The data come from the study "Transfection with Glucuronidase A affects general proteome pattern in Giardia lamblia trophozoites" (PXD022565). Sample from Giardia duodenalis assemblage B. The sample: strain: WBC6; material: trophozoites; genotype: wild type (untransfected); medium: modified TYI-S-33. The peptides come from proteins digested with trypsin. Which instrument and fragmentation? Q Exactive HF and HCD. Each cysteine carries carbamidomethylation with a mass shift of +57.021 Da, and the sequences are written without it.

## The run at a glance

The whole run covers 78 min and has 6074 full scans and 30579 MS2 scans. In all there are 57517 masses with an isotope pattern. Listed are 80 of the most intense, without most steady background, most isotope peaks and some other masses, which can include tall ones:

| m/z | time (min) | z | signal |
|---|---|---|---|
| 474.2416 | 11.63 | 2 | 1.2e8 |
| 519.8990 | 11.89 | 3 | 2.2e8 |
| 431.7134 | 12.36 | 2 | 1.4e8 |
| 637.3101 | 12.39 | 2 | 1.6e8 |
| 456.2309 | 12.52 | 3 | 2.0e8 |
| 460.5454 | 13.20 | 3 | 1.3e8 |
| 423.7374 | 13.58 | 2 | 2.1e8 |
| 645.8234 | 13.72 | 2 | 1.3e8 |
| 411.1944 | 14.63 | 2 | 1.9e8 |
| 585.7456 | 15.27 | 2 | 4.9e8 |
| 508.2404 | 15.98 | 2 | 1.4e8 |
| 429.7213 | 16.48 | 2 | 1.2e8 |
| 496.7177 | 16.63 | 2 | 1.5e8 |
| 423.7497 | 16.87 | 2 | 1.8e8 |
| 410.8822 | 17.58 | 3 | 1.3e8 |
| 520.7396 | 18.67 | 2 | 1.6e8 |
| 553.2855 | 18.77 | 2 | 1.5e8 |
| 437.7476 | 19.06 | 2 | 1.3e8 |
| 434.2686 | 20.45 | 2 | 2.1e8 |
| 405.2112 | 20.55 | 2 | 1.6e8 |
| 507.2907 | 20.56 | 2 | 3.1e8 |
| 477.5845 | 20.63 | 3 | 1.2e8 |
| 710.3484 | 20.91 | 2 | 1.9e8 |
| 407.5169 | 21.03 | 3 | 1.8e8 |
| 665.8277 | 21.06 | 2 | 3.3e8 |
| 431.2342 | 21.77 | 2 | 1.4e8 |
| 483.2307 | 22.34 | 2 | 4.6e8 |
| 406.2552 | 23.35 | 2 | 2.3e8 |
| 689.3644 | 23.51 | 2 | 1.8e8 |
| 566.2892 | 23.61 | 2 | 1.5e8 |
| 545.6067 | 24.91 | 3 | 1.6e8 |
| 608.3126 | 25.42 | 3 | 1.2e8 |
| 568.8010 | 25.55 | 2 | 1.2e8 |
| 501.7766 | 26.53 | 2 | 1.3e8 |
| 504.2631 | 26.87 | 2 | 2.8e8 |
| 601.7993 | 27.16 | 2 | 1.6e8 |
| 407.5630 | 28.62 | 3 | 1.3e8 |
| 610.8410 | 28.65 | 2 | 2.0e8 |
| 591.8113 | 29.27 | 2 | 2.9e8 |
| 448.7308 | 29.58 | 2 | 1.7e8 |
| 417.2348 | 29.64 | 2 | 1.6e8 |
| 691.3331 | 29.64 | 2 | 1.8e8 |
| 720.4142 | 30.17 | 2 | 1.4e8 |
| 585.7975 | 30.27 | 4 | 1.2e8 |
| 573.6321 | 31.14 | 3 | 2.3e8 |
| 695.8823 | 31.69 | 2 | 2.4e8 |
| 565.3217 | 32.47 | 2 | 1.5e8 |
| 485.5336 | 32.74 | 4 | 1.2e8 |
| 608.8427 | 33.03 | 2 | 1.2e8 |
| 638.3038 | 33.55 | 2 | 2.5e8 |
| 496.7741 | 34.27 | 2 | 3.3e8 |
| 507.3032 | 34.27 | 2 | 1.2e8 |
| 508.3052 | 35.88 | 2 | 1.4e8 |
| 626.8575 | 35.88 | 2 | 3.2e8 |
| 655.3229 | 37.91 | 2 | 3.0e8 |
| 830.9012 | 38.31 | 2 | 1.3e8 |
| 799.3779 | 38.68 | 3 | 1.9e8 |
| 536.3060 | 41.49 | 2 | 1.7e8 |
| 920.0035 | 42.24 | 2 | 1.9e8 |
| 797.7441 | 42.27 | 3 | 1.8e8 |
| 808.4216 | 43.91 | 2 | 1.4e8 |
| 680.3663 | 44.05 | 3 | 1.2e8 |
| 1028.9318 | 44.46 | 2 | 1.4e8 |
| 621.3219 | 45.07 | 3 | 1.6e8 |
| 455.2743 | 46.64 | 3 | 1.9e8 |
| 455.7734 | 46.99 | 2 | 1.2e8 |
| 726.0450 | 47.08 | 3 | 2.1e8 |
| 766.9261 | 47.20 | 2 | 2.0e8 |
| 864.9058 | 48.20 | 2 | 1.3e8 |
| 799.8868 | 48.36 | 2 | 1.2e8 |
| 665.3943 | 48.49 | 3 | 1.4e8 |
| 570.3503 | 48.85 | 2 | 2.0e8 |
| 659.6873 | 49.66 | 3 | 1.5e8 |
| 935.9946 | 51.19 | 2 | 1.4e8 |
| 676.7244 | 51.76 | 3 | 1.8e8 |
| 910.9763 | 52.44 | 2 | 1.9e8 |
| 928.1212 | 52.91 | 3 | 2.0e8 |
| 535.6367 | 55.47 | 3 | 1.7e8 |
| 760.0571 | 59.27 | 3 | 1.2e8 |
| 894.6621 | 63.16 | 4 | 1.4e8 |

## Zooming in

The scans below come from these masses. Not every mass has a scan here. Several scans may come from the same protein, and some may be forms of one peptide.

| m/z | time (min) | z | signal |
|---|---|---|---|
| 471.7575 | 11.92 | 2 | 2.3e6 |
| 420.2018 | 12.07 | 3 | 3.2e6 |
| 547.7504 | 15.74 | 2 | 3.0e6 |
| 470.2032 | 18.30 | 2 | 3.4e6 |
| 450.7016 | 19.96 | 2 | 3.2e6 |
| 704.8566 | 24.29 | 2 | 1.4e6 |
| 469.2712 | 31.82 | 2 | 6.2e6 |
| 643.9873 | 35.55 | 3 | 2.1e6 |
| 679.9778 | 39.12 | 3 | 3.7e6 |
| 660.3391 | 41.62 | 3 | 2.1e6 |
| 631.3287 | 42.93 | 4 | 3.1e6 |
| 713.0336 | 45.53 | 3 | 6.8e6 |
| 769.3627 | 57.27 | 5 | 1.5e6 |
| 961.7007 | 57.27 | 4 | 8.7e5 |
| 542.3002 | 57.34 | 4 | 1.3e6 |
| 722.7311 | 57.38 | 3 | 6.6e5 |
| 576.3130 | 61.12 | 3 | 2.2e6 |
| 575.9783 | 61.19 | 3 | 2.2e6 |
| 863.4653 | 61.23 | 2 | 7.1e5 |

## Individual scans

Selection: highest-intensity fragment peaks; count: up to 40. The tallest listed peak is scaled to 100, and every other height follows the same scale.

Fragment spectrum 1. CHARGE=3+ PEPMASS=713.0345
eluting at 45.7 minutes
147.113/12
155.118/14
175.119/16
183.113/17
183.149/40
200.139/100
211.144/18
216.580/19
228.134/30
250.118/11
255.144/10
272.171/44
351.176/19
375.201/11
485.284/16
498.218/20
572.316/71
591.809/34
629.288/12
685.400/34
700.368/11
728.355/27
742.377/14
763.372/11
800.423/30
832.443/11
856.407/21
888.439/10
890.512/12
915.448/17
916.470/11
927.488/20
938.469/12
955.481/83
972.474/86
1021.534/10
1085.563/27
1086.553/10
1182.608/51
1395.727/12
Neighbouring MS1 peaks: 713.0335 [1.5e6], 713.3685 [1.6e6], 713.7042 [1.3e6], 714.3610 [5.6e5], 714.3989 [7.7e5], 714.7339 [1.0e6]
Hits:
#1 NIFMVHGGVPLGDDLSNVPR (prob. 99%)
Identified fragments:
175.119: y1
183.149: internal PL-CO
200.139: a2
211.144: internal PL
228.134: b2
255.144: y2-NH3
272.171: y2
351.176: internal VHGG
375.201: b3
485.284: y4
498.218: internal PLGDD
572.316: y5
591.809: y11 2+
685.400: y6
742.377: b6
800.423: y7
856.407: b8
915.448: y8
927.488: a9
955.481: b9
972.474: y9
1085.563: y10
1182.608: y11
1395.727: y14

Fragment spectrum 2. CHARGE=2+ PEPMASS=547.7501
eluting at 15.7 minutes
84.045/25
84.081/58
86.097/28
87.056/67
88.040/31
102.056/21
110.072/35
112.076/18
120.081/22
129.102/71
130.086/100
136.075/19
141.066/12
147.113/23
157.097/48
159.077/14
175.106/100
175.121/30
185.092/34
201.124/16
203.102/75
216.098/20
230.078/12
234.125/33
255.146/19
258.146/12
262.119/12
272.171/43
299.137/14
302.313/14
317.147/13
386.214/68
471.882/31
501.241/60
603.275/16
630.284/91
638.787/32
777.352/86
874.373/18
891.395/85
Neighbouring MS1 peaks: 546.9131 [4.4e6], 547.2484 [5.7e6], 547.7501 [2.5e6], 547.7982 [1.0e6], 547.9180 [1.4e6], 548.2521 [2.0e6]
Hits:
#1 TTNFEDNPR picked at isotope +1 (prob. 99%)
Identified fragments:
84.045: imm. E-H2O
87.056: imm. N
88.040: imm. D
102.056: imm. E
120.081: imm. F
175.106: a2
175.121: y1
185.092: b2-H2O
203.102: b2
216.098: internal TN
230.078: internal DN
234.125: internal NF-CO
255.146: y2-NH3
262.119: internal NF
272.171: y2
299.137: b3-H2O
317.147: b3
386.214: y3
501.241: y4
630.284: y5
777.352: y6
874.373: y7-NH3
891.395: y7

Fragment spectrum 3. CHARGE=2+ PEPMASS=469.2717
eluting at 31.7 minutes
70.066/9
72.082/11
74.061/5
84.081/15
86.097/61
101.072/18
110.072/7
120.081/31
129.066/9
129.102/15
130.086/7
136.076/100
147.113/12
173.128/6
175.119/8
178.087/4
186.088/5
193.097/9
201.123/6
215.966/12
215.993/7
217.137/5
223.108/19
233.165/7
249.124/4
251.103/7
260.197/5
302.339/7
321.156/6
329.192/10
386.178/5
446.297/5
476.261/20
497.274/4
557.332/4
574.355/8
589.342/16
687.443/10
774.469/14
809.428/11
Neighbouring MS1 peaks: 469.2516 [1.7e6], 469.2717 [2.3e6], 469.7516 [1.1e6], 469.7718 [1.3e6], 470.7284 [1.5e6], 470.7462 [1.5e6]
Hits:
#1 YSIQSVIK (prob. 99%)
Identified fragments:
72.082: imm. V
84.081: imm. K-NH3
86.097: imm. L/I
101.072: imm. Q
129.102: y1-H2O
130.086: y1-NH3
136.076: imm. Y
147.113: y1
173.128: internal SI-CO
201.123: internal SI
223.108: a2
251.103: b2
260.197: y2
446.297: y4
557.332: y5-NH3
574.355: y5
687.443: y6
774.469: y7
Probably mixed in: GAGYLFGPR, 2+, precursor 469.25. Ions: b2 129.066, y1 175.119, b3 186.088, y3 329.192, y4 476.261, y5 589.342, y7 809.428

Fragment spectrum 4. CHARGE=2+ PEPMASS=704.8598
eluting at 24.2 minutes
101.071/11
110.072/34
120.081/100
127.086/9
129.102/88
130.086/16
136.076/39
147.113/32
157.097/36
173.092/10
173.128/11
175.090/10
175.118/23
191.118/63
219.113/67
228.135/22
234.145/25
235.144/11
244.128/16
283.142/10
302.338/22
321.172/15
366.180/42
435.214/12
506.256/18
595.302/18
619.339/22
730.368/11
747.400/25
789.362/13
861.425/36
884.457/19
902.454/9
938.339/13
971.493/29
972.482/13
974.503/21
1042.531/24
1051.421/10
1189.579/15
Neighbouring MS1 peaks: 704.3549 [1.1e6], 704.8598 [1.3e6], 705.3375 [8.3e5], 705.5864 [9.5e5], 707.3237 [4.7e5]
Hits:
#1 AFFASHQLANSSK picked at isotope +1 (prob. 99%)
Identified fragments:
101.071: imm. Q
110.072: imm. H
120.081: imm. F
129.102: y1-H2O
130.086: y1-NH3
147.113: y1
191.118: a2
219.113: b2
234.145: y2
321.172: y3
366.180: b3
435.214: y4
506.256: y5
595.302: y11 2+
619.339: y6
730.368: y7-NH3
747.400: y7
789.362: b7
884.457: y8
902.454: b8
971.493: y9
1042.531: y10
1189.579: y11

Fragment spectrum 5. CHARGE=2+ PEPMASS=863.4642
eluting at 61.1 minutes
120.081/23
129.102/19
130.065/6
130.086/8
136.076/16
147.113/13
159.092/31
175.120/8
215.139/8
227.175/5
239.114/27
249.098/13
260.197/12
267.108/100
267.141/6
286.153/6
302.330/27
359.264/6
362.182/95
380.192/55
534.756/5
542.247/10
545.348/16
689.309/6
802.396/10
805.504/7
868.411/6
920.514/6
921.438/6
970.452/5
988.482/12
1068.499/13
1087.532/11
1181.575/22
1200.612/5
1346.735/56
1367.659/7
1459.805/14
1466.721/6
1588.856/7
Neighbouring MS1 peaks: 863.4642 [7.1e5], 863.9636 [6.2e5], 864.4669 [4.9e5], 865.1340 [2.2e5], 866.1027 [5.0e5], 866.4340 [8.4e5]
Hits:
#1 HEIPSIEDFIWVLK (prob. 99%)
Identified fragments:
120.081: imm. F
129.102: y1-H2O
130.086: y1-NH3
147.113: y1
159.092: imm. W
239.114: a2
249.098: b2-H2O
260.197: y2
267.108: b2
286.153: internal WV
359.264: y3
362.182: b3-H2O
380.192: b3
534.756: b9 2+
542.247: internal PSIED
545.348: y4
689.309: internal PSIEDF
805.504: y6
920.514: y7
921.438: b8
1068.499: b9
1181.575: b10
1346.735: y11
1367.659: b11
1459.805: y12
1466.721: b12
1588.856: y13

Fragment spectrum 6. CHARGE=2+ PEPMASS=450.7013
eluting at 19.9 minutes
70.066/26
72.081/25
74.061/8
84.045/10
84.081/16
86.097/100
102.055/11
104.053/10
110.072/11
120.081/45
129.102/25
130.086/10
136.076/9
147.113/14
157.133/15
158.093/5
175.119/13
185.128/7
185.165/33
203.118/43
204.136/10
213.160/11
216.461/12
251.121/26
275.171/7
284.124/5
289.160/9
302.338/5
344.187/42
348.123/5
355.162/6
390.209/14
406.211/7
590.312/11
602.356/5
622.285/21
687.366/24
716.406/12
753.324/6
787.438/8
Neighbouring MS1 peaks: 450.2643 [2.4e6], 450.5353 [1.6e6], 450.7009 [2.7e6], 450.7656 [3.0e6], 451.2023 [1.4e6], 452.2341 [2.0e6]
Hits:
#1 FMSEMAGK (prob. 99%)
Identified fragments:
84.045: imm. E-H2O
84.081: imm. K-NH3
102.055: imm. E
104.053: imm. M
120.081: imm. F
129.102: y1-H2O
130.086: y1-NH3
147.113: y1
204.136: y2
251.121: a2
275.171: y3
348.123: internal MSE
406.211: y4
622.285: y6
753.324: y7

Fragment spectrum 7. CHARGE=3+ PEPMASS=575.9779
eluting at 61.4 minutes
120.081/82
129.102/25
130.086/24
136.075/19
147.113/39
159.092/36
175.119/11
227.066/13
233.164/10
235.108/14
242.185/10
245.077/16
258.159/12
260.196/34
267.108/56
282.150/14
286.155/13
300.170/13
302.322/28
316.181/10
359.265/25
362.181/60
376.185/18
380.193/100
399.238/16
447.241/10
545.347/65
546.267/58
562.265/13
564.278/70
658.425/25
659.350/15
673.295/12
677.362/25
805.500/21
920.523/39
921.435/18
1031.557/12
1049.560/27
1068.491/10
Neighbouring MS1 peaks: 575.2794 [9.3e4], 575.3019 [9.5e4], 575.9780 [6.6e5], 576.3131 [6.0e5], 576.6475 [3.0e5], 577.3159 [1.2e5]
The same neutral mass as scan 5, in a different charge state and at about the same time. Recurring here: that scan's b8, b9, y1, y2, y3, y4, y6 and y7.
Hits:
#1 HEIPSIEDFIWVLK (prob. 99%)
Identified fragments:
120.081: imm. F
129.102: y1-H2O
130.086: y1-NH3
147.113: y1
159.092: imm. W
227.066: internal ED-H2O
242.185: y2-H2O
245.077: internal ED
258.159: internal WV-CO
260.196: y2
267.108: b2
286.155: internal WV
300.170: internal IW
359.265: y3
362.181: b3-H2O
376.185: internal DFI
380.193: b3
399.238: internal IWV
447.241: internal FIW
545.347: y4
546.267: b5-H2O
562.265: internal DFIW
564.278: b5
658.425: y5
659.350: b6-H2O
677.362: b6
805.500: y6
920.523: y7
921.435: b8
1031.557: y8-H2O
1049.560: y8
1068.491: b9

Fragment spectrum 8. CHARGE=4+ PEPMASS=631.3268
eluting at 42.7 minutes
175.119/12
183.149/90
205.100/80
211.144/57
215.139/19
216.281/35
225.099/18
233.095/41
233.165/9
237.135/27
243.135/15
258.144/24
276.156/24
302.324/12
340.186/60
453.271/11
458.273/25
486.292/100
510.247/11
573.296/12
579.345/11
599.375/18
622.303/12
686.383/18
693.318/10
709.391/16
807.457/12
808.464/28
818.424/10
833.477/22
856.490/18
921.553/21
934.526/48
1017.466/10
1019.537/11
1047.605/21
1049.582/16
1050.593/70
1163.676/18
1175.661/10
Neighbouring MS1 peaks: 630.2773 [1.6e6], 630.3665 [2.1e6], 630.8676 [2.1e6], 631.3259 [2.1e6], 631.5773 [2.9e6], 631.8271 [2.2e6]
Hits:
#1 TMVHSHTATPFHQITSFLPLEK (prob. 90%)
Identified fragments:
205.100: a2
233.095: b2
258.144: y2-H2O
276.156: y2
340.186: internal PLE
453.271: internal LPLE
486.292: y4
510.247: internal PFHQ
599.375: y5
693.318: b6
833.477: y7
934.526: y8
1047.605: y9
1175.661: y10

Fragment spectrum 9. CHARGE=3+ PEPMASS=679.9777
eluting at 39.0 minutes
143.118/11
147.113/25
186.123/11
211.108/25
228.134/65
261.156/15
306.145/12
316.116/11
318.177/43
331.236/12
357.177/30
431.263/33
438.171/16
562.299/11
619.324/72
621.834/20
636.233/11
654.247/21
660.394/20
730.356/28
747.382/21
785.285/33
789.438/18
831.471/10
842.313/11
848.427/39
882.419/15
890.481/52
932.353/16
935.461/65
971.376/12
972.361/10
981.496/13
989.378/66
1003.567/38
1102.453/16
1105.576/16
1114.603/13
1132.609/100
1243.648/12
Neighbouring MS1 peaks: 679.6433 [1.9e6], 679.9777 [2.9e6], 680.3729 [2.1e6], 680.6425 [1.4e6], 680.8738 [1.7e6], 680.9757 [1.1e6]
Hits:
#1 GNHESEMFGLSTQGMLGNK picked at isotope +1 (prob. 99%)
Identified fragments:
147.113: y1
261.156: y2
318.177: y3
431.263: y4
438.171: b4
562.299: y5
619.324: y6
636.233: b6-H2O
654.247: b6
730.356: y7-NH3
747.382: y7
785.285: b7
848.427: y8
932.353: b8
935.461: y9
971.376: b9-H2O
972.361: b9-NH3
989.378: b9
1102.453: b10
1105.576: y11

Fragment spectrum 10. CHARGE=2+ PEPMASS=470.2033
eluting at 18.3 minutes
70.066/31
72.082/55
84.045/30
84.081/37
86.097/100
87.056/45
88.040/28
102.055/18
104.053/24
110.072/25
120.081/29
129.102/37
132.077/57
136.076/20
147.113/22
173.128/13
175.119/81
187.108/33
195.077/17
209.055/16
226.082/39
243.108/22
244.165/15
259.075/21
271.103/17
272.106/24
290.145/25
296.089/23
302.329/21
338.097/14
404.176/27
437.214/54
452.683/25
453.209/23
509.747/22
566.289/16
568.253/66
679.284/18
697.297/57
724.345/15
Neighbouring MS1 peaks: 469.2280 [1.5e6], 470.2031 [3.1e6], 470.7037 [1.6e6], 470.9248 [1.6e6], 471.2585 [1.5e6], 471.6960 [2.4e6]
Hits:
#1 NQEMFDR (prob. 99%)
Identified fragments:
84.045: imm. E-H2O
87.056: a1
88.040: imm. D
102.055: imm. E
104.053: imm. M
120.081: imm. F
175.119: y1
226.082: b2-NH3
243.108: b2
290.145: y2
404.176: y6-H2O 2+
437.214: y3
568.253: y4
679.284: y5-H2O
697.297: y5

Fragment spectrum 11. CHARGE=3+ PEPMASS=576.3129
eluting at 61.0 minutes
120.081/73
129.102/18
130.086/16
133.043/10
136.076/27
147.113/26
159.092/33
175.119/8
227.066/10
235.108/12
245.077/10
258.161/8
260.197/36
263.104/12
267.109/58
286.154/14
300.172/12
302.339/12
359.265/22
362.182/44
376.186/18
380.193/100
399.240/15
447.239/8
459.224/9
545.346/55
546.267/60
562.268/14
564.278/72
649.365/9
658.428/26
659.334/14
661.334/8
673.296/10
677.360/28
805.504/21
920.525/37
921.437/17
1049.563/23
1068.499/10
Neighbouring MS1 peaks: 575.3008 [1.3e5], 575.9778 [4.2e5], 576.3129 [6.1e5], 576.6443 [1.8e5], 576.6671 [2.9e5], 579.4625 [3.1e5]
Hits:
#1 HEIPSIEDFIWVLK picked at isotope +1 (prob. 99%)
Identified fragments:
120.081: imm. F
129.102: y1-H2O
130.086: y1-NH3
147.113: y1
159.092: imm. W
227.066: internal ED-H2O
235.108: internal DF-CO
245.077: internal ED
258.161: internal WV-CO
260.197: y2
263.104: internal DF
267.109: b2
286.154: internal WV
300.172: internal IW
359.265: y3
362.182: b3-H2O
376.186: internal DFI
380.193: b3
399.240: internal IWV
447.239: internal FIW
545.346: y4
546.267: b5-H2O
562.268: internal DFIW
564.278: b5
649.365: a6
658.428: y5
677.360: b6
805.504: y6
920.525: y7
921.437: b8
1049.563: y8
1068.499: b9

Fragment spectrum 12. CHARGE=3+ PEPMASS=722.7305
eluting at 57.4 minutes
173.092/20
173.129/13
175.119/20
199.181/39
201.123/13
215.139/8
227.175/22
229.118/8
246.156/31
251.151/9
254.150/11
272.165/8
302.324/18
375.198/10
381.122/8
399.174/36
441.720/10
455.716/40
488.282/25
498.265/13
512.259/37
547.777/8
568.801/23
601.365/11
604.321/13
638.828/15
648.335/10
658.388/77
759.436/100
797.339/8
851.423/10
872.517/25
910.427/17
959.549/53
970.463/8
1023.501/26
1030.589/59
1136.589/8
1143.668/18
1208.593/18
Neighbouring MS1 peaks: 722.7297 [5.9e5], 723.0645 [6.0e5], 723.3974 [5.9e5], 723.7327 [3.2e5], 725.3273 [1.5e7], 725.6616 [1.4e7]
Hits:
#1 TAKEDHDLLLASLTGLLEAR (prob. 99%)
Identified fragments:
173.092: b2
173.129: internal SL-CO
175.119: y1
199.181: internal LL-CO
201.123: internal SL
215.139: internal LT
227.175: internal LL
229.118: internal DL
246.156: y2
375.198: y3
399.174: b7 2+
455.716: b8 2+
488.282: y4
512.259: b9 2+
568.801: b10 2+
601.365: y5
604.321: b11 2+
638.828: b12-H2O 2+
658.388: y6
759.436: y7
797.339: b7
872.517: y8
910.427: b8
959.549: y9
1023.501: b9
1030.589: y10
1136.589: b10
1143.668: y11

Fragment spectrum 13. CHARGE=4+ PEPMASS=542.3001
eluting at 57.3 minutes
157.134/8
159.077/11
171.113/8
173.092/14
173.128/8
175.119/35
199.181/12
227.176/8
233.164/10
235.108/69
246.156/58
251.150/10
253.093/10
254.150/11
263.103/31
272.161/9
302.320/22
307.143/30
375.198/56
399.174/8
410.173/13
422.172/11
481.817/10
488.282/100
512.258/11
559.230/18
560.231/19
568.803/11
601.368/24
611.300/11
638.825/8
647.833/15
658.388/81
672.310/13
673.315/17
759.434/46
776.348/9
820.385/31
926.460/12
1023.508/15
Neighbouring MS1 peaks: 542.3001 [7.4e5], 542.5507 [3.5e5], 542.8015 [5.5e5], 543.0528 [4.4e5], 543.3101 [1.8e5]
The same neutral mass as scan 12, in a different charge state and at about the same time. The peaks in common include scan 12's b10 2+, y1, y2, y3, y4, y5, y6 and y7.
Hits:
#1 TAKEDHDLLLASLTGLLEAR (prob. 99%)
Identified fragments:
159.077: internal AS
171.113: internal GL
173.092: b2
175.119: y1
199.181: internal LL-CO
227.176: internal LL
246.156: y2
253.093: internal DH
254.150: internal LAS-H2O
272.161: internal LAS
375.198: y3
399.174: b7 2+
488.282: y4
512.258: b9 2+
568.803: b10 2+
601.368: y5
638.825: b12-H2O 2+
647.833: b12 2+
658.388: y6
759.434: y7
1023.508: b9

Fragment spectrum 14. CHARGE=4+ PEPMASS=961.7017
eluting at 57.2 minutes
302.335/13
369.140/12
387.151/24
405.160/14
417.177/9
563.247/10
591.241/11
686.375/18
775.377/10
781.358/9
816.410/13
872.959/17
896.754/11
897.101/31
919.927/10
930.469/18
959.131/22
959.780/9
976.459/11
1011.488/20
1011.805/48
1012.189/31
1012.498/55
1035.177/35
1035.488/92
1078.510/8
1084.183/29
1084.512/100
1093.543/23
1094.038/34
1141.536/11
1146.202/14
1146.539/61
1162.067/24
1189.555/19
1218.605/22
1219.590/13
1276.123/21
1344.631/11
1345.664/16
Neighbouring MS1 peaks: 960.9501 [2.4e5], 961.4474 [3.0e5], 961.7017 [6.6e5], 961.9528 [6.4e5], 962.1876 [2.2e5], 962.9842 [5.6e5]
Hits:
#1 SSTEWFASAWHDIHYYDIMEGAPTREEVIPFR picked at isotope +3 (prob. 90%)
Identified fragments:
387.151: b4-H2O
405.160: b4
417.177: internal TEW
563.247: a5
591.241: b5
686.375: y12 2+
816.410: y14 2+
872.959: y15 2+
896.754: y22 3+
930.469: y16 2+
1011.488: y25 3+
1035.177: y26 3+
1084.183: y27 3+
1084.512: y18-H2O 2+
1093.543: y18 2+
1094.038: y18 2+ iso1
1141.536: b29 3+
1146.202: y28 3+
1146.539: y28 3+ iso1
1162.067: y19 2+
1218.605: y20 2+
1276.123: y21 2+
1344.631: y22 2+

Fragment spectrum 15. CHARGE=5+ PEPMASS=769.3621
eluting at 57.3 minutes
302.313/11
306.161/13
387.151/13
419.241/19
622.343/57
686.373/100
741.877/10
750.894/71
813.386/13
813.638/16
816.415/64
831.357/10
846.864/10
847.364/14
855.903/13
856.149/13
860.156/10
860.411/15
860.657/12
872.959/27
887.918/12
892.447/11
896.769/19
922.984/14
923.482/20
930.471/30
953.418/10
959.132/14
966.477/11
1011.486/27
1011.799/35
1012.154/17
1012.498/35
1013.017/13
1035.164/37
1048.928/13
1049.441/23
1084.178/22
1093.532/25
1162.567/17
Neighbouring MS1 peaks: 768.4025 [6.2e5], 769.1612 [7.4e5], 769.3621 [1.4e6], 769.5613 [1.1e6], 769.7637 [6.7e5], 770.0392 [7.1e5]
Hits:
#1 SSTEWFASAWHDIHYYDIMEGAPTREEVIPFR picked at isotope +2 (prob. 90%)
Identified fragments:
387.151: b4-H2O
419.241: y3
622.343: y10 2+
686.373: y12 2+
750.894: y13 2+
816.415: y14 2+
872.959: y15 2+
896.769: y22 3+
930.471: y16 2+
1011.486: y25 3+
1035.164: y26 3+
1084.178: y27 3+
1093.532: y18 2+

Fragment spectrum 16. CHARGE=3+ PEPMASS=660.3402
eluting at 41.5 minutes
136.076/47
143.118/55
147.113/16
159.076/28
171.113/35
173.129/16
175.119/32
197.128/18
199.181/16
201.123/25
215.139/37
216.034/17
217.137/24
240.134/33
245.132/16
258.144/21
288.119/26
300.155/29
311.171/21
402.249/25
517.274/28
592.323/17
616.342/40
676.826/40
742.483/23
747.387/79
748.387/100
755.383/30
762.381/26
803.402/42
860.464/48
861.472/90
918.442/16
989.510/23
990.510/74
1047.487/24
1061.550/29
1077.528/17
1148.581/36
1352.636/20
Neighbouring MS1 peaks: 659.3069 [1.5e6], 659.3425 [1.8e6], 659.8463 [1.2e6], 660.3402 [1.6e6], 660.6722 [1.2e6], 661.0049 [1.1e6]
Hits:
#1 IADILTPASIEHDEEAVR (prob. 60%)
Identified fragments:
175.119: y1
300.155: b3
676.826: y12 2+
1352.636: y12

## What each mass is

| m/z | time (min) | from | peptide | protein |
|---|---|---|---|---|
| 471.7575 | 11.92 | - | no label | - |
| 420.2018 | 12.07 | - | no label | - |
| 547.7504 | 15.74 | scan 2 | TTNFEDNPR picked at isotope +1 | Serine/threonine protein phosphatase 7 (A0A132NUX6) |
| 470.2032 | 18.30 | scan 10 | NQEMFDR | Serine/threonine protein phosphatase 7 (A0A132NUX6) |
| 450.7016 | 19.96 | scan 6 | FMSEMAGK | Serine/threonine protein phosphatase 7 (A0A132NUX6) |
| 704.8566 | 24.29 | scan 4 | AFFASHQLANSSK picked at isotope +1 | Serine/threonine protein phosphatase 7 (A0A132NUX6) |
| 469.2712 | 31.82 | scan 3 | YSIQSVIK | Serine/threonine protein phosphatase 7 (A0A132NUX6) |
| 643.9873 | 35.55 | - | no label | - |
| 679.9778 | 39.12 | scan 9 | GNHESEMFGLSTQGMLGNK picked at isotope +1 | Serine/threonine protein phosphatase 7 (A0A132NUX6) |
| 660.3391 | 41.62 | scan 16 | IADILTPASIEHDEEAVR (uncertain) | - |
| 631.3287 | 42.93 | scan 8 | TMVHSHTATPFHQITSFLPLEK | Serine/threonine protein phosphatase 7 (A0A132NUX6) |
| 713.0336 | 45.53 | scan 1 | NIFMVHGGVPLGDDLSNVPR | Serine/threonine protein phosphatase 7 (A0A132NUX6) |
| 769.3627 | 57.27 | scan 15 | SSTEWFASAWHDIHYYDIMEGAPTREEVIPFR picked at isotope +2 | - |
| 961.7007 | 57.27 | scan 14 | SSTEWFASAWHDIHYYDIMEGAPTREEVIPFR picked at isotope +3 | - |
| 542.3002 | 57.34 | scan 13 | TAKEDHDLLLASLTGLLEAR | - |
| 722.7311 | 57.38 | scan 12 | TAKEDHDLLLASLTGLLEAR | - |
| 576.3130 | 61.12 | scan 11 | HEIPSIEDFIWVLK picked at isotope +1 | Serine/threonine protein phosphatase 7 (A0A132NUX6) |
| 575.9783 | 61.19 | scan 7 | HEIPSIEDFIWVLK | Serine/threonine protein phosphatase 7 (A0A132NUX6) |
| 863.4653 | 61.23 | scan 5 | HEIPSIEDFIWVLK | Serine/threonine protein phosphatase 7 (A0A132NUX6) |

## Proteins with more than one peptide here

- Scans 1, 2, 3, 4, 5, 6, 7, 8, 9, 10 and 11: 9 peptides of Serine/threonine protein phosphatase 7 (QR46_2519, A0A132NUX6). These scans cover residues 40-53, 154-180, 209-228, 265-273, 303-324, 330-344 and 347-359 of its 418 residues.